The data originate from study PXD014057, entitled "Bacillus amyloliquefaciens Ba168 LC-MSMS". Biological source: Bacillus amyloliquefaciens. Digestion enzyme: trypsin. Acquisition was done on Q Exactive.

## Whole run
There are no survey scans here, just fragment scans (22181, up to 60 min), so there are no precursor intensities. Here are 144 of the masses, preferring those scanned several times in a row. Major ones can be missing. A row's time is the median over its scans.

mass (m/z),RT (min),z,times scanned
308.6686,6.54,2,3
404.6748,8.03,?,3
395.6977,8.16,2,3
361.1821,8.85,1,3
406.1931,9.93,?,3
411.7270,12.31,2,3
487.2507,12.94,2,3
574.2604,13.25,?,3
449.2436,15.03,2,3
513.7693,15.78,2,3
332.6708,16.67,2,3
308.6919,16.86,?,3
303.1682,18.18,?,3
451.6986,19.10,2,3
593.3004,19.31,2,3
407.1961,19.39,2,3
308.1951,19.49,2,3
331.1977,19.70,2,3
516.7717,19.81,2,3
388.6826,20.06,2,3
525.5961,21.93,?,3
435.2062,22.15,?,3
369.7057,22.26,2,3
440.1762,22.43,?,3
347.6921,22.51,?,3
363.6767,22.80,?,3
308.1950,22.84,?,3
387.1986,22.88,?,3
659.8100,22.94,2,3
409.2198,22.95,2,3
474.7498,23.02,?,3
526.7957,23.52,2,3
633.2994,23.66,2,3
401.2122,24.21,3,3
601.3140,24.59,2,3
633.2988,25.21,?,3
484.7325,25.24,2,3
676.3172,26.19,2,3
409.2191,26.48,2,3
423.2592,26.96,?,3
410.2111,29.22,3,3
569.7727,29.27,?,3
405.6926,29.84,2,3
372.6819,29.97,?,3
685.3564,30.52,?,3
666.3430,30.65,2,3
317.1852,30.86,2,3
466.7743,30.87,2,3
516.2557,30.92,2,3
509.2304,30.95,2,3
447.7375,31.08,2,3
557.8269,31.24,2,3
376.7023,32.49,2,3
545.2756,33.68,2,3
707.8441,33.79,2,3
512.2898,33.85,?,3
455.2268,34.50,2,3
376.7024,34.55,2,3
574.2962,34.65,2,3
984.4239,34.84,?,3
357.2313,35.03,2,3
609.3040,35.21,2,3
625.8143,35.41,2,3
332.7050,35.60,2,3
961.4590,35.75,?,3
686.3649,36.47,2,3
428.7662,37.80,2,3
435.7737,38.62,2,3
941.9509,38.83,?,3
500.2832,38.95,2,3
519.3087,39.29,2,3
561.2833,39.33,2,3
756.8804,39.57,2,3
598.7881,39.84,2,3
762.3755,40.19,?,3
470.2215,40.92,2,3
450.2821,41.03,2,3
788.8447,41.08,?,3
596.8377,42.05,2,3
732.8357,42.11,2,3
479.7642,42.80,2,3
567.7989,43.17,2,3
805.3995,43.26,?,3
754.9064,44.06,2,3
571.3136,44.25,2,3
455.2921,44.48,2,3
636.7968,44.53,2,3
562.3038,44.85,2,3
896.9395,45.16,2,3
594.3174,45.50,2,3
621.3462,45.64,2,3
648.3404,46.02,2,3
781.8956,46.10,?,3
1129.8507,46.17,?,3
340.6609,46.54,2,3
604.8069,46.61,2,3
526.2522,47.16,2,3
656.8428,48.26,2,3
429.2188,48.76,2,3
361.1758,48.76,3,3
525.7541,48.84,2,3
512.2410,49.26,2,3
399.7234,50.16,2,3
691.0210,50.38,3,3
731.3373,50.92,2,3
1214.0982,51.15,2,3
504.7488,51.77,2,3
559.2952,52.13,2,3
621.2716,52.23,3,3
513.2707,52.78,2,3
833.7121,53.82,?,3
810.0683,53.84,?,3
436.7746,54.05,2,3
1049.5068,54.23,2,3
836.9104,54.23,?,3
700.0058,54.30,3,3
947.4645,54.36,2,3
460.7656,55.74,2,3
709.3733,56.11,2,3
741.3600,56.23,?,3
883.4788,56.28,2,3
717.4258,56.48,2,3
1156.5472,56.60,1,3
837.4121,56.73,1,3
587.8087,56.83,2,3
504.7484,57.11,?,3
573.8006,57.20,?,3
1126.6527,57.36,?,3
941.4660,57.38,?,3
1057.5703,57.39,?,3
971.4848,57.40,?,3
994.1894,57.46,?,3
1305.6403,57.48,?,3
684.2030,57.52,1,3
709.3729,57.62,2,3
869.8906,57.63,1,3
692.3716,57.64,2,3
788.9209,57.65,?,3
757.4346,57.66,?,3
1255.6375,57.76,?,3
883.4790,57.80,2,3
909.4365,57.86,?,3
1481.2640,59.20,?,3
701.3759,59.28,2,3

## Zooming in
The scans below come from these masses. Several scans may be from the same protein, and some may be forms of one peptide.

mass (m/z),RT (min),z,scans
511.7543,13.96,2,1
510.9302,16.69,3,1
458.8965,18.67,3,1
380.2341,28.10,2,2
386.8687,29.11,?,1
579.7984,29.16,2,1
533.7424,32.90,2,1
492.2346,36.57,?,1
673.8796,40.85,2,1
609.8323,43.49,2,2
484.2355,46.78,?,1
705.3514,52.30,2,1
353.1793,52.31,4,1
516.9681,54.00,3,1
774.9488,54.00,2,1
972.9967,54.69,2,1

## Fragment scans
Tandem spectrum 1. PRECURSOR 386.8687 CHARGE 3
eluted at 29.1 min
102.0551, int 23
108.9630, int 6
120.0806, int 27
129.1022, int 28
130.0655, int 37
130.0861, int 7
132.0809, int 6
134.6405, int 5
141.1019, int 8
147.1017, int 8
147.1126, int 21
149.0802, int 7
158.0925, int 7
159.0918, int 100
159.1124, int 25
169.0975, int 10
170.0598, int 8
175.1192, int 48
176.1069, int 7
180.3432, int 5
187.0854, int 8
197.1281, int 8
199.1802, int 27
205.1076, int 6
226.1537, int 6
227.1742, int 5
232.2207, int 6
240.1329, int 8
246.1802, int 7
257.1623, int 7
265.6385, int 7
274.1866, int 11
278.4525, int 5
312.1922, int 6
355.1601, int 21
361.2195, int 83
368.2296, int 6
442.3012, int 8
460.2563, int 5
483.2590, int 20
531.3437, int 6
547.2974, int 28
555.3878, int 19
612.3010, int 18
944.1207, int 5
Top candidate: KPAADEWSVR [confident]
Source protein: DinB family protein (PV946_18650, A0AAP3YHA9)
Explained peaks: 159.0918 (imm(W)); 361.2195 (y3+); 175.1192 (y1+); 547.2974 (y4+); 102.0551 (imm(E)); 355.1601 (int PAAD); 483.2590 (b5+); 612.3010 (b6+); 274.1866 (y2+); 169.0975 (int PA); 141.1019 (int PA-CO); 240.1329 (int PAA); 257.1623 (y2-NH3+); 265.6385 (y4-NH3++); 158.0925 (y1-NH3+); 176.1069 (b4-NH3++); 226.1537 (b2+); 368.2296 (b4+)

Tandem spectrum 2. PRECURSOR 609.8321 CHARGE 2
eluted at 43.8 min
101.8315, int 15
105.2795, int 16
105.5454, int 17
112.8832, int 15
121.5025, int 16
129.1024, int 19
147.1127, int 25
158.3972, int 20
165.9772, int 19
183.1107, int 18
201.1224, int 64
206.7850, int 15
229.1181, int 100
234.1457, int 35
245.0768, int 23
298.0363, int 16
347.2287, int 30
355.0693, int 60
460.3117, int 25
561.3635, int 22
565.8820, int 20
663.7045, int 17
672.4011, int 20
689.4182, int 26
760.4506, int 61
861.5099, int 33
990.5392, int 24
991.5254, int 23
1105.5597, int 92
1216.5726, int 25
Top candidate: IDETAQTLLSK [confident]
Source protein: a variant or close relative of DinB family protein (PV946_18650, A0AAP3YHA9)
Explained peaks: 229.1181 (b2+); 1105.5597 (y10+); 201.1224 (a2+); 760.4506 (y7+); 234.1457 (y2+); 861.5099 (y8+); 347.2287 (y3+); 689.4182 (y6+); 147.1127 (y1+); 460.3117 (y4+); 990.5392 (y9+); 245.0768 (int DE); 561.3635 (y5+); 672.4011 (y6-NH3+); 129.1024 (y1-H2O+)

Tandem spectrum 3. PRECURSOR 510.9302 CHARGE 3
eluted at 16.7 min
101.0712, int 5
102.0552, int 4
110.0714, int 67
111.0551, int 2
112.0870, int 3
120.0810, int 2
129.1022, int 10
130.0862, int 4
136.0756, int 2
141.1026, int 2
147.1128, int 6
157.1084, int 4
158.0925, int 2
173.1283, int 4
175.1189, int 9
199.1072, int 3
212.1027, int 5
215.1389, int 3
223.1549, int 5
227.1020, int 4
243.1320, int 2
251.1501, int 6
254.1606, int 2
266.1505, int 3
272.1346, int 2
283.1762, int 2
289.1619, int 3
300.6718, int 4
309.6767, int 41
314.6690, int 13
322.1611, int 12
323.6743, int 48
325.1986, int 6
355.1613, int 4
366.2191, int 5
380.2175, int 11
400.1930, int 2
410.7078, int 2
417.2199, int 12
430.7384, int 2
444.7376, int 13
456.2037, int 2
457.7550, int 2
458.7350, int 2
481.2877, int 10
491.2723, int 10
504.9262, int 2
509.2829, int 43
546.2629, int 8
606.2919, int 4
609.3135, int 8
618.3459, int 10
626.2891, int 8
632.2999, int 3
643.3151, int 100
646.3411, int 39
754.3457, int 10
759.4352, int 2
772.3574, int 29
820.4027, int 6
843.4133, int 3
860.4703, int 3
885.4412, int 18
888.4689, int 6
Top candidate: RPAPSHLEPEQNR [confident]
Source protein: DinB family protein (PV946_18650, A0AAP3YHA9)
Explained peaks: 643.3151 (y5+); 110.0714 (imm(H)); 323.6743 (b6++); 509.2829 (b5+); 646.3411 (b6+); 772.3574 (y6+); 885.4412 (y7+); 314.6690 (b6-H2O++); 444.7376 (b8++); 417.2199 (y3+); 322.1611 (y5++); 380.2175 (b7++); 491.2723 (b5-H2O+); 618.3459 (a6+); 754.3457 (y6-H2O+); 481.2877 (a5+); 175.1189 (y1+); 546.2629 (y4+); 626.2891 (y5-NH3+); 251.1501 (int HL); 325.1986 (b3+); 888.4689 (b8+); 223.1549 (int HL-CO); 101.0712 (imm(Q)); 227.1020 (int EP); 157.1084 (y1-H2O+); 355.1613 (int PEQ); 102.0552 (imm(E)); 215.1389 (int LE-CO); 860.4703 (a8+); 199.1072 (int EP-CO); 112.0870 (imm(R-NH3)); 266.1505 (int PAP); 289.1619 (y2+); 400.1930 (y3-NH3+); 272.1346 (y2-NH3+); 243.1320 (int LE); 158.0925 (y1-NH3+); 504.9262 (prec-H2O+++); 254.1606 (b2+)

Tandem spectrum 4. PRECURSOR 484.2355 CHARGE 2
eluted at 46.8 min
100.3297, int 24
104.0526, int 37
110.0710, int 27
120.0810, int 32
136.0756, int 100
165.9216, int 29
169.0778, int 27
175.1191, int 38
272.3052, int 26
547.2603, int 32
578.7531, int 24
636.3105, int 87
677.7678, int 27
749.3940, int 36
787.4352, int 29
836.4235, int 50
Top candidate: MSIFNEAR [confident]
Source protein: DinB family protein (PV946_18650, A0AAP3YHA9)
Explained peaks: 636.3105 (y5+); 836.4235 (y7+); 175.1191 (y1+); 104.0526 (imm(M)); 749.3940 (y6+); 120.0810 (imm(F))

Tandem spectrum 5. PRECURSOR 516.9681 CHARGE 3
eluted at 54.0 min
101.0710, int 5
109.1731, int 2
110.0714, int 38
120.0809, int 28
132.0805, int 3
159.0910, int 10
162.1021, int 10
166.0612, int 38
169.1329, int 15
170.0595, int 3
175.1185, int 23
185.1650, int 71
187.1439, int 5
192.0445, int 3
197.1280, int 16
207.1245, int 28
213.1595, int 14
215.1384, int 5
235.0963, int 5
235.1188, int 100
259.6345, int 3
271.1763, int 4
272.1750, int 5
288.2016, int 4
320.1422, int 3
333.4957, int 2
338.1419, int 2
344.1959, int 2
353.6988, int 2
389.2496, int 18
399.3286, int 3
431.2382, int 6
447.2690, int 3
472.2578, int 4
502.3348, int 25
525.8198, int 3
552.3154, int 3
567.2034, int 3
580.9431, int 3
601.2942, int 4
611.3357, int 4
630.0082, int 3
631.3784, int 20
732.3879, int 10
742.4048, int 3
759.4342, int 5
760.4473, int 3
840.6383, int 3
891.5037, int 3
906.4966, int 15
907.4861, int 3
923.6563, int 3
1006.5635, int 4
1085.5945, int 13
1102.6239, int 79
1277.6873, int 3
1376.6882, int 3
Top candidate: VLPHPVFQELTIR [confident]
Source protein: DinB family protein (PV946_18650, A0AAP3YHA9)
Explained peaks: 235.1188 (int PH); 1102.6239 (y9+); 185.1650 (a2+); 110.0714 (imm(H)); 207.1245 (int PH-CO); 120.0809 (imm(F)); 502.3348 (y4+); 175.1185 (y1+); 631.3784 (y5+); 389.2496 (y3+); 197.1280 (int PV); 906.4966 (y7+); 169.1329 (int PV-CO); 213.1595 (b2+); 1085.5945 (y9-NH3+); 431.2382 (int PHPV); 187.1439 (int LT-CO); 101.0710 (imm(Q)); 759.4342 (y6+); 215.1384 (int LT); 472.2578 (int PVFQ); 288.2016 (y2+); 601.2942 (int PVFQE); 611.3357 (y10-H2O++); 271.1763 (y2-NH3+); 742.4048 (y6-NH3+); 447.2690 (b4+); 344.1959 (int PVF)

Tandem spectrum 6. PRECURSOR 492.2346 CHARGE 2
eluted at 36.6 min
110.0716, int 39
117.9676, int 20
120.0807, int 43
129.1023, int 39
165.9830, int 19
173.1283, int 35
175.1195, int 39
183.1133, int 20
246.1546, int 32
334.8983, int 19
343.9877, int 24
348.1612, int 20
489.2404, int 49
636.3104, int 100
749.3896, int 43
Relative to scan 4, the neutral mass is about 16.00 Da heavier. Recurring here: that scan's y1+, y5+ and y6+.
Top candidate: M(+15.99)SIFNEAR [confident]
Source protein: DinB family protein (PV946_18650, A0AAP3YHA9)
Explained peaks: 636.3104 (y5+); 489.2404 (y4+); 749.3896 (y6+); 120.0807 (imm(F)); 175.1195 (y1+); 246.1546 (y2+); 348.1612 (b3+)

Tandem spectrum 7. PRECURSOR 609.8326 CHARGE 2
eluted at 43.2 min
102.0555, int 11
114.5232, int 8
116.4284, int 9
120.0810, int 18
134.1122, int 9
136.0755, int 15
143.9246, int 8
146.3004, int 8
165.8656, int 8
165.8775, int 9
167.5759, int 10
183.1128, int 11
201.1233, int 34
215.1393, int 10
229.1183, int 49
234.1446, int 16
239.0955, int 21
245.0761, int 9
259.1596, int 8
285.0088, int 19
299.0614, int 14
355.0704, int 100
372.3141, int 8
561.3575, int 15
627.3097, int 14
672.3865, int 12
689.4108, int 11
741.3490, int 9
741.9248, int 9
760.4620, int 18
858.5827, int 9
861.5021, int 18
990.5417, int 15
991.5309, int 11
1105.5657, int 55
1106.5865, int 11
Same precursor as scan 2. Recurring here: scan 2's b2+, y2+, y5+, y6+, y7+, y8+, y9+ and y10+.
Top candidate: IDETAQTLLSK [confident]
Source protein: a variant or close relative of DinB family protein (PV946_18650, A0AAP3YHA9)
Explained peaks: 1105.5657 (y10+); 229.1183 (b2+); 201.1233 (a2+); 760.4620 (y7+); 861.5021 (y8+); 234.1446 (y2+); 990.5417 (y9+); 561.3575 (y5+); 672.3865 (y6-NH3+); 689.4108 (y6+); 102.0555 (imm(E)); 215.1393 (int TL); 245.0761 (int DE); 741.3490 (b7-H2O+)

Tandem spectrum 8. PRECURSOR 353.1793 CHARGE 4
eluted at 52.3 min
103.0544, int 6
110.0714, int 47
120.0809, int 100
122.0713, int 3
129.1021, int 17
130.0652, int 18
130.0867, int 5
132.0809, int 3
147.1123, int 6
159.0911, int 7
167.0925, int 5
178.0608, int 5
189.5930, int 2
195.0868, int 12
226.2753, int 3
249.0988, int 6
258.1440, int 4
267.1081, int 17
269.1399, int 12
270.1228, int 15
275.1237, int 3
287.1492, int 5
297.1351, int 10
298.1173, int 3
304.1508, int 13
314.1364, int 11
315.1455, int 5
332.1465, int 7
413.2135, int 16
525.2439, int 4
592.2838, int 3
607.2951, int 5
Top candidate: QWIDFIGHHEK [fairly confident]
Source protein: DinB family protein (PV946_18650, A0AAP3YHA9)
Explained peaks: 120.0809 (imm(F)); 110.0714 (imm(H)); 267.1081 (int HE); 129.1021 (y1-H2O+); 413.2135 (y3+); 304.1508 (y5++); 195.0868 (int GH); 297.1351 (b2-H2O+); 332.1465 (int GHH); 159.0911 (imm(W)); 249.0988 (int HE-H2O); 147.1123 (y1+); 167.0925 (int GH-CO); 607.2951 (y5+); 130.0867 (y1-NH3+); 287.1492 (a2+); 315.1455 (b2+); 258.1440 (y2-H2O+); 525.2439 (b4-H2O+); 298.1173 (b2-NH3+); 275.1237 (int HH)

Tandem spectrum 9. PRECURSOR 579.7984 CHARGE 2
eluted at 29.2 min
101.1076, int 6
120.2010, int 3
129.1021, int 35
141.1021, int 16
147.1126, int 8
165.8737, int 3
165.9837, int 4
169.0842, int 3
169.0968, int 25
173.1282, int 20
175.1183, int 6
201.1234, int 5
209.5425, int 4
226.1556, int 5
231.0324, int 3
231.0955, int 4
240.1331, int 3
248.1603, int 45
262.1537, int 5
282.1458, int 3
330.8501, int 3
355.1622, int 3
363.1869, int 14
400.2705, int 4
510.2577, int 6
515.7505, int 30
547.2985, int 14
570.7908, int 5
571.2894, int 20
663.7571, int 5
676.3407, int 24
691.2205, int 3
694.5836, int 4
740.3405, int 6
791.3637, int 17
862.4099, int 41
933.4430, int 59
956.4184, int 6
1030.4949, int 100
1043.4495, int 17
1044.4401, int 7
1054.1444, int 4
Same neutral mass as scan 1, at another charge and at about the same time. The peaks in common include scan 1's b2+, y1+ and y4+.
Top candidate: KPAADEWSVR [confident]
Source protein: DinB family protein (PV946_18650, A0AAP3YHA9)
Explained peaks: 1030.4949 (y9+); 933.4430 (y8+); 862.4099 (y7+); 515.7505 (y9++); 169.0968 (int PA); 676.3407 (y5+); 571.2894 (prec-NH3++); 791.3637 (y6+); 141.1021 (int PA-CO); 547.2985 (y4+); 101.1076 (a1+); 175.1183 (y1+); 570.7908 (prec-H2O++); 226.1556 (b2+); 355.1622 (int PAAD); 240.1331 (int PAA)

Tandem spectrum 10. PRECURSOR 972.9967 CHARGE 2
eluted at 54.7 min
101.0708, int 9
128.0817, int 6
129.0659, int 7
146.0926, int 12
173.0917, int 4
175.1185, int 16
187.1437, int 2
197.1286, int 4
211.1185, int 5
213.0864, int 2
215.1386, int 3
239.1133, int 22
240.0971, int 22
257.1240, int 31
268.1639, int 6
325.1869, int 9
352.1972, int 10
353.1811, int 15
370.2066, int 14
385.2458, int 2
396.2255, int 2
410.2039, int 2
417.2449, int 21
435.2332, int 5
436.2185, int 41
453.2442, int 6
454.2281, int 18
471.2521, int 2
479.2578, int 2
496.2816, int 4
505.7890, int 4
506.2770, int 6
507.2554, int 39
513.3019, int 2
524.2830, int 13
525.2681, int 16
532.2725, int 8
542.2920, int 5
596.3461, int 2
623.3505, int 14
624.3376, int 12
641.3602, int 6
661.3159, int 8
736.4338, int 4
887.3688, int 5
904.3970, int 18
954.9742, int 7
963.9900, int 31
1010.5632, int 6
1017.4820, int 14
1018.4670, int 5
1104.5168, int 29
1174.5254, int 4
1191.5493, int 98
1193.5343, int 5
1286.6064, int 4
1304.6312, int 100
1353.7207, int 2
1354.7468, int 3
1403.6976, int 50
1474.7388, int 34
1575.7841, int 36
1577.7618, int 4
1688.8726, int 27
Top candidate: QQLTAVISSLNEEDLER [confident]
Source protein: DinB family protein (PV946_18650, A0AAP3YHA9)
Explained peaks: 1304.6312 (y11+); 1191.5493 (y10+); 1403.6976 (y12+); 1575.7841 (y14+); 1474.7388 (y13+); 963.9900 (prec-H2O++); 257.1240 (b2+); 1104.5168 (y9+); 1688.8726 (y15+); 239.1133 (b2-H2O+); 240.0971 (b2-NH3+); 417.2449 (y3+); 904.3970 (y7+); 454.2281 (b4-NH3+); 175.1185 (y1+); 525.2681 (b5-NH3+); 353.1811 (b3-NH3+); 370.2066 (b3+); 1017.4820 (y8+); 623.3505 (b6-H2O+); 524.2830 (b5-H2O+); 624.3376 (b6-NH3+); 352.1972 (b3-H2O+); 101.0708 (a1+); 661.3159 (y5+); 532.2725 (y4+); 453.2442 (b4-H2O+); 641.3602 (b6+); 542.2920 (b5+); 887.3688 (y7-NH3+); 197.1286 (int LT-H2O); 1174.5254 (y10-NH3+); 736.4338 (b7-H2O+); 173.0917 (int TA); 215.1386 (int LT); 187.1437 (int LT-CO); 385.2458 (int LTAV); 471.2521 (b4+)

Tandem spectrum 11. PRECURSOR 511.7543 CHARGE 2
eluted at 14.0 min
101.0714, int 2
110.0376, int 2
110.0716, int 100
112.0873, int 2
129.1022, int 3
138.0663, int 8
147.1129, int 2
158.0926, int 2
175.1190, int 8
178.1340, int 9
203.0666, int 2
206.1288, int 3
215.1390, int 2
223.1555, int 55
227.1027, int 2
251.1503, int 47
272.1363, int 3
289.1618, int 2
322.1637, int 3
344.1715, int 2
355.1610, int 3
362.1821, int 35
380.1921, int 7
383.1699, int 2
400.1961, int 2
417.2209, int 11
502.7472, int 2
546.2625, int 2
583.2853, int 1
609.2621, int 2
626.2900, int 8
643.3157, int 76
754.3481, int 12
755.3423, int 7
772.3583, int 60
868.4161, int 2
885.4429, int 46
Relative to scan 3, this peptide measures about 508.27 Da lighter. The peaks in common include that scan's y1+, y2+, y3+, y4+, y5+, y5++, y6+ and y7+. Moved by the same mass: scan 3's b8+ to 380.1921 (b3+ here).
Top candidate: HLEPEQNR [confident]
Source protein: DinB family protein (PV946_18650, A0AAP3YHA9)
Explained peaks: 110.0716 (imm(H)); 643.3157 (y5+); 772.3583 (y6+); 223.1555 (a2+); 251.1503 (b2+); 885.4429 (y7+); 362.1821 (b3-H2O+); 754.3481 (y6-H2O+); 417.2209 (y3+); 175.1190 (y1+); 626.2900 (y5-NH3+); 380.1921 (b3+); 355.1610 (int PEQ); 272.1363 (y2-NH3+); 322.1637 (y5++); 112.0873 (imm(R-NH3)); 868.4161 (y7-NH3+); 502.7472 (prec-H2O++); 400.1961 (y3-NH3+); 546.2625 (y4+); 158.0926 (y1-NH3+); 289.1618 (y2+); 227.1027 (int EP); 101.0714 (imm(Q))

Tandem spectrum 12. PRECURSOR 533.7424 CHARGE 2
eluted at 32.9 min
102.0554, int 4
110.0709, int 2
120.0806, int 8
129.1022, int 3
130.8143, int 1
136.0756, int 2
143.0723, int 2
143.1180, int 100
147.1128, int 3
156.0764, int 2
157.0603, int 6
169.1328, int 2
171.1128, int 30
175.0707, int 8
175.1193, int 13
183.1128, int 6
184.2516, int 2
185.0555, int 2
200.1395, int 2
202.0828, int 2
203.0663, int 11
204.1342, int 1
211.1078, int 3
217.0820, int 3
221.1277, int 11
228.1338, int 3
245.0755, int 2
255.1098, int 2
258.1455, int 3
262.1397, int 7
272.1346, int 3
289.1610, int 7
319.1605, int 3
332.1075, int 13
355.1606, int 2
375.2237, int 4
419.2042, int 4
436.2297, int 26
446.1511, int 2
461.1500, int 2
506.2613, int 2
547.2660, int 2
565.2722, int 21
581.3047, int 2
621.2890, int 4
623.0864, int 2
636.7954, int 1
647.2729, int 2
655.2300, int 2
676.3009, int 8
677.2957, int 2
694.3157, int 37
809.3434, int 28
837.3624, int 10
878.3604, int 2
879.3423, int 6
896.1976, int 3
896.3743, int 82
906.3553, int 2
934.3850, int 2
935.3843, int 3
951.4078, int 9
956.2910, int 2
Top candidate: GLSDEEFNR [confident]
Source protein: DinB family protein (PV946_18650, A0AAP3YHA9)
Explained peaks: 143.1180 (a2+); 896.3743 (y7+); 694.3157 (y5+); 171.1128 (b2+); 809.3434 (y6+); 436.2297 (y3+); 565.2722 (y4+); 175.1193 (y1+); 332.1075 (int SDE); 203.0663 (int SD); 120.0806 (imm(F)); 676.3009 (y5-H2O+); 175.0707 (int SD-CO); 289.1610 (y2+); 879.3423 (y7-NH3+); 419.2042 (y3-NH3+); 102.0554 (imm(E)); 272.1346 (y2-NH3+); 258.1455 (b3+); 217.0820 (int DE-CO); 185.0555 (int SD-H2O); 878.3604 (y7-H2O+); 245.0755 (int DE); 677.2957 (y5-NH3+); 355.1606 (b4-H2O+); 547.2660 (y4-H2O+); 461.1500 (int SDEE)

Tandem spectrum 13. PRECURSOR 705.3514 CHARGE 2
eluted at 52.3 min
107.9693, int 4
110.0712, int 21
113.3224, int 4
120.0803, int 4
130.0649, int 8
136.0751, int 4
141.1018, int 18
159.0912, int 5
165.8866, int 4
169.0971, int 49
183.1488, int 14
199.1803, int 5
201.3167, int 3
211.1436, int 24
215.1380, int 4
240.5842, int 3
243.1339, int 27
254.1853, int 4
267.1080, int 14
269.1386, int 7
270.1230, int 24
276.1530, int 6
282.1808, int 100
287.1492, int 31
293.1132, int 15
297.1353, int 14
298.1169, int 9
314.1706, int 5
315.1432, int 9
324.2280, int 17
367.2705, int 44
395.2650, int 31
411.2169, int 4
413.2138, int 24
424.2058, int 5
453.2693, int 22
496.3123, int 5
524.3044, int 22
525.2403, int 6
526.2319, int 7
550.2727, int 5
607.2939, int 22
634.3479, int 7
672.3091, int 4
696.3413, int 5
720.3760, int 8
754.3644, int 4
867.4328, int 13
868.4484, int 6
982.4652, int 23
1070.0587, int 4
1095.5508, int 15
Same neutral mass as scan 8, in a different charge state and at about the same time. Shared peaks include that scan's b2+, y3+ and y5+.
Top candidate: QWIDFIGHHEK [confident]
Source protein: DinB family protein (PV946_18650, A0AAP3YHA9)
Explained peaks: 287.1492 (a2+); 413.2138 (y3+); 982.4652 (y8+); 607.2939 (y5+); 110.0712 (imm(H)); 1095.5508 (y9+); 297.1353 (b2-H2O+); 867.4328 (y7+); 315.1432 (b2+); 298.1169 (b2-NH3+); 720.3760 (y6+); 526.2319 (b4-NH3+); 276.1530 (y2+); 525.2403 (b4-H2O+); 550.2727 (y4+); 696.3413 (prec-H2O++); 159.0912 (imm(W)); 672.3091 (b5-H2O+); 120.0803 (imm(F))

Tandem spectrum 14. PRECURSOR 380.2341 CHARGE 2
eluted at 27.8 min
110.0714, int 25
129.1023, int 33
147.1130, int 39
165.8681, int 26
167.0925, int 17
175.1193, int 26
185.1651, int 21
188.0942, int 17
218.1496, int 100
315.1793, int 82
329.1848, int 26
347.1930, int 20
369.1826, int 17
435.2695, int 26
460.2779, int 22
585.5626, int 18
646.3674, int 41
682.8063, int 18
Top candidate: ISVIEAK [confident]
Source protein: DinB family protein (PV946_18650, A0AAP3YHA9)
Explained peaks: 218.1496 (y2+); 315.1793 (y6-NH3++); 147.1130 (y1+); 129.1023 (y1-H2O+); 329.1848 (y3-H2O+); 460.2779 (y4+); 347.1930 (y3+)

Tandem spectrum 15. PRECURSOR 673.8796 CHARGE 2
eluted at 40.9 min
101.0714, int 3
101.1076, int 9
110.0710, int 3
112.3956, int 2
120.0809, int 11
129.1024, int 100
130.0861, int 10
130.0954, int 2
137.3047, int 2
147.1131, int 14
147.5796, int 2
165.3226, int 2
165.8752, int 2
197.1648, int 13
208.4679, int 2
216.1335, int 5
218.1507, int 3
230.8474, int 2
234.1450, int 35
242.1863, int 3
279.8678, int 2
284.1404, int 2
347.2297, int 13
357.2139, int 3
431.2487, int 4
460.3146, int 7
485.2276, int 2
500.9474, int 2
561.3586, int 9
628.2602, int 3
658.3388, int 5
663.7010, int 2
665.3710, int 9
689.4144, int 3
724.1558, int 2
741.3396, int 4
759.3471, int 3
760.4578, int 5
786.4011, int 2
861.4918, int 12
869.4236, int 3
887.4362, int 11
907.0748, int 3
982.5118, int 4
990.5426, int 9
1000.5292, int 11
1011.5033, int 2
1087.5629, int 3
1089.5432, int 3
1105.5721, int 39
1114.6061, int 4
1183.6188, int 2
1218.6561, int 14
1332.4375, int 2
Against scan 7, this peptide measures about 128.09 Da heavier. The peaks in common include that scan's y2+, y5+, y6+, y7+, y8+, y9+ and y10+. Moved by the same mass: that scan's b2+ to 357.2139 (b3+ here).
Top candidate: KIDETAQTLLSK [confident]
Source protein: a variant or close relative of DinB family protein (PV946_18650, A0AAP3YHA9)
Explained peaks: 129.1024 (y1-H2O+); 1105.5721 (y10+); 234.1450 (y2+); 147.1131 (y1+); 1218.6561 (y11+); 347.2297 (y3+); 861.4918 (y8+); 1000.5292 (b9+); 887.4362 (b8+); 130.0861 (y1-NH3+); 990.5426 (y9+); 101.1076 (a1+); 561.3586 (y5+); 665.3710 (prec-NH3++); 460.3146 (y4+); 760.4578 (y7+); 216.1335 (y2-H2O+); 658.3388 (b6+); 431.2487 (y8++); 982.5118 (b9-H2O+); 1087.5629 (y10-H2O+); 689.4144 (y6+); 357.2139 (b3+); 869.4236 (b8-H2O+); 101.0714 (imm(Q)); 242.1863 (b2+); 786.4011 (b7+); 1183.6188 (b11-NH3+)

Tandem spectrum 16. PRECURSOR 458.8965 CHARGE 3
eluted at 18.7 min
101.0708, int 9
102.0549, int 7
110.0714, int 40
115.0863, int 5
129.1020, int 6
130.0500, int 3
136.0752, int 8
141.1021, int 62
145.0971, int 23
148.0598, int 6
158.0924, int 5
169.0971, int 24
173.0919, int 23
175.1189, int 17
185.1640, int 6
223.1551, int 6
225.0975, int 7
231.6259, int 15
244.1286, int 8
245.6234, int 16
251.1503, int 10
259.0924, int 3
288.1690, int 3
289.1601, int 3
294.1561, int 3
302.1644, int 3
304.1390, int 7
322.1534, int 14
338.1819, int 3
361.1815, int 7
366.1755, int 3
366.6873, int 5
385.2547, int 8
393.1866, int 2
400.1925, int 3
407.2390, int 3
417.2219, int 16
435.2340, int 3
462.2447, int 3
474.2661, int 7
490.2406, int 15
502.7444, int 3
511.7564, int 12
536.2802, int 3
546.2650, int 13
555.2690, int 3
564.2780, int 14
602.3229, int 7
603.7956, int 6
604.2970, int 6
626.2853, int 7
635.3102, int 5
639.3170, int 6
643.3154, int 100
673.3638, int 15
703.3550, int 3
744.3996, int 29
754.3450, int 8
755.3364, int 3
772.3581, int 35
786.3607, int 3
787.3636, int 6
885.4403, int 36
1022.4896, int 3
Compared with scan 3, this peptide measures about 156.10 Da lighter. Recurring here: that scan's y1+, y2+, y3+, y4+, y5+, y6+ and y7+. Moved by the same mass, divided by the ion's charge: that scan's b3+ to 169.0971 (b2+ here), b6+ to 490.2406 (b5+ here), b6++ to 245.6234 (b5++ here), b7++ to 302.1644 (b6++ here), b8++ to 366.6873 (b7++ here).
Top candidate: PAPSHLEPEQNR [confident]
Source protein: DinB family protein (PV946_18650, A0AAP3YHA9)
Explained peaks: 643.3154 (y5+); 141.1021 (a2+); 110.0714 (imm(H)); 885.4403 (y7+); 772.3581 (y6+); 169.0971 (b2+); 175.1189 (y1+); 245.6234 (b5++); 417.2219 (y3+); 490.2406 (b5+); 322.1534 (int PSH); 564.2780 (int PSHLE); 546.2650 (y4+); 511.7564 (y8++); 251.1503 (int HL); 101.0708 (imm(Q)); 754.3450 (y6-H2O+); 102.0549 (imm(E)); 225.0975 (int SH); 304.1390 (int PSH-H2O); 626.2853 (y5-NH3+); 223.1551 (int HL-CO); 604.2970 (y10++ isotope); 639.3170 (y11++); 603.7956 (y10++); 158.0924 (y1-NH3+); 366.6873 (b7++); 1022.4896 (y8+); 302.1644 (b6++); 462.2447 (a5+); 289.1601 (y2+); 338.1819 (int SHL); 435.2340 (int PSHL); 755.3364 (y6-NH3+); 555.2690 (y9++); 400.1925 (y3-NH3+); 502.7444 (y8-H2O++); 393.1866 (int APSH)

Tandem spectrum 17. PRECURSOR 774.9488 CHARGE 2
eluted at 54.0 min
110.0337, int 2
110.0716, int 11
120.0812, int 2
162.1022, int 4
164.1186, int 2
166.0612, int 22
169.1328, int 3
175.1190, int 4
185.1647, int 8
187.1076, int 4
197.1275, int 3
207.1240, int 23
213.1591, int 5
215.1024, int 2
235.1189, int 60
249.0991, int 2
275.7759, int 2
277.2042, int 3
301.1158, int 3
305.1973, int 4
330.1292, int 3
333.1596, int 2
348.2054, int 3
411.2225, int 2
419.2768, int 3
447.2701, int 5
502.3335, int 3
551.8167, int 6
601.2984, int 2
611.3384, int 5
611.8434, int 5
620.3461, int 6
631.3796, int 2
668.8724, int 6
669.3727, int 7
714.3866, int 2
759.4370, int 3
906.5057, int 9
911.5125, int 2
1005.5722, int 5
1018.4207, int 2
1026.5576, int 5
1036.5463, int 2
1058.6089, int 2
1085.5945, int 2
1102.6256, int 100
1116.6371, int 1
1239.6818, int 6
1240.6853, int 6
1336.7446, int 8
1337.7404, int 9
The same neutral mass as scan 5, at another charge and at about the same time. Recurring here: that scan's b2+, b4+, y1+, y4+, y5+, y6+, y7+ and y9+.
Top candidate: VLPHPVFQELTIR [confident]
Source protein: DinB family protein (PV946_18650, A0AAP3YHA9)
Explained peaks: 1102.6256 (y9+); 235.1189 (int PH); 207.1240 (int PH-CO); 110.0716 (imm(H)); 1337.7404 (y11+ isotope); 906.5057 (y7+); 185.1647 (a2+); 1336.7446 (y11+); 669.3727 (y11++ isotope); 1240.6853 (y10+ isotope); 668.8724 (y11++); 620.3461 (y10++); 1239.6818 (y10+); 551.8167 (y9++); 213.1591 (b2+); 611.8434 (y10-H2O++ isotope); 611.3384 (y10-H2O++); 1005.5722 (y8+); 447.2701 (b4+); 175.1190 (y1+); 419.2768 (a4+); 169.1328 (int PV-CO); 502.3335 (y4+); 197.1275 (int PV); 759.4370 (y6+); 348.2054 (int LPH); 631.3796 (y5+); 601.2984 (int PVFQE); 120.0812 (imm(F)); 1085.5945 (y9-NH3+); 714.3866 (int PVFQEL)

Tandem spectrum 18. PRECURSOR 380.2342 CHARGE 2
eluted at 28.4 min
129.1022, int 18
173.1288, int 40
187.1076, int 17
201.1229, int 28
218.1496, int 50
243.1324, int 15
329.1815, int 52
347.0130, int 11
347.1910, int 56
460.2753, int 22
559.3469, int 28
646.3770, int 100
The same precursor as scan 14. Recurring here: that scan's y2+, y3+ and y4+.
Top candidate: ISVIEAK [confident]
Source protein: DinB family protein (PV946_18650, A0AAP3YHA9)
Explained peaks: 646.3770 (y6+); 347.1910 (y3+); 329.1815 (y3-H2O+); 218.1496 (y2+); 173.1288 (a2+); 201.1229 (b2+); 559.3469 (y5+); 460.2753 (y4+); 129.1022 (y1-H2O+); 187.1076 (int SV); 243.1324 (int IE)

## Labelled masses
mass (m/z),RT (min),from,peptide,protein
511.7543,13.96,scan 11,HLEPEQNR,DinB family protein (A0AAP3YHA9)
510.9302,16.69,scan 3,RPAPSHLEPEQNR,DinB family protein (A0AAP3YHA9)
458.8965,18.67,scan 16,PAPSHLEPEQNR,DinB family protein (A0AAP3YHA9)
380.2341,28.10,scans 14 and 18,ISVIEAK,DinB family protein (A0AAP3YHA9)
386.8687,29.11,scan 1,KPAADEWSVR,DinB family protein (A0AAP3YHA9)
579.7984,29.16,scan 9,KPAADEWSVR,DinB family protein (A0AAP3YHA9)
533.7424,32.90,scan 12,GLSDEEFNR,DinB family protein (A0AAP3YHA9)
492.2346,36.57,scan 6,M(+15.99)SIFNEAR,DinB family protein (A0AAP3YHA9)
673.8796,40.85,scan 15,KIDETAQTLLSK,a variant or close relative of DinB family protein (A0AAP3YHA9)
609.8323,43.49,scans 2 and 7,IDETAQTLLSK,a variant or close relative of DinB family protein (A0AAP3YHA9)
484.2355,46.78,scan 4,MSIFNEAR,DinB family protein (A0AAP3YHA9)
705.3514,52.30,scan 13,QWIDFIGHHEK,DinB family protein (A0AAP3YHA9)
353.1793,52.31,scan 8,QWIDFIGHHEK,DinB family protein (A0AAP3YHA9)
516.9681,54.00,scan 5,VLPHPVFQELTIR,DinB family protein (A0AAP3YHA9)
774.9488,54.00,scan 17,VLPHPVFQELTIR,DinB family protein (A0AAP3YHA9)
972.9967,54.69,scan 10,QQLTAVISSLNEEDLER,DinB family protein (A0AAP3YHA9)

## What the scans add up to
- Scans 1, 2, 3, 4, 5, 6, 7, 8, 9, 10, 11, 12, 13, 14, 15, 16, 17 and 18: 12 peptides of DinB family protein (PV946_18650, A0AAP3YHA9) or of its close relatives.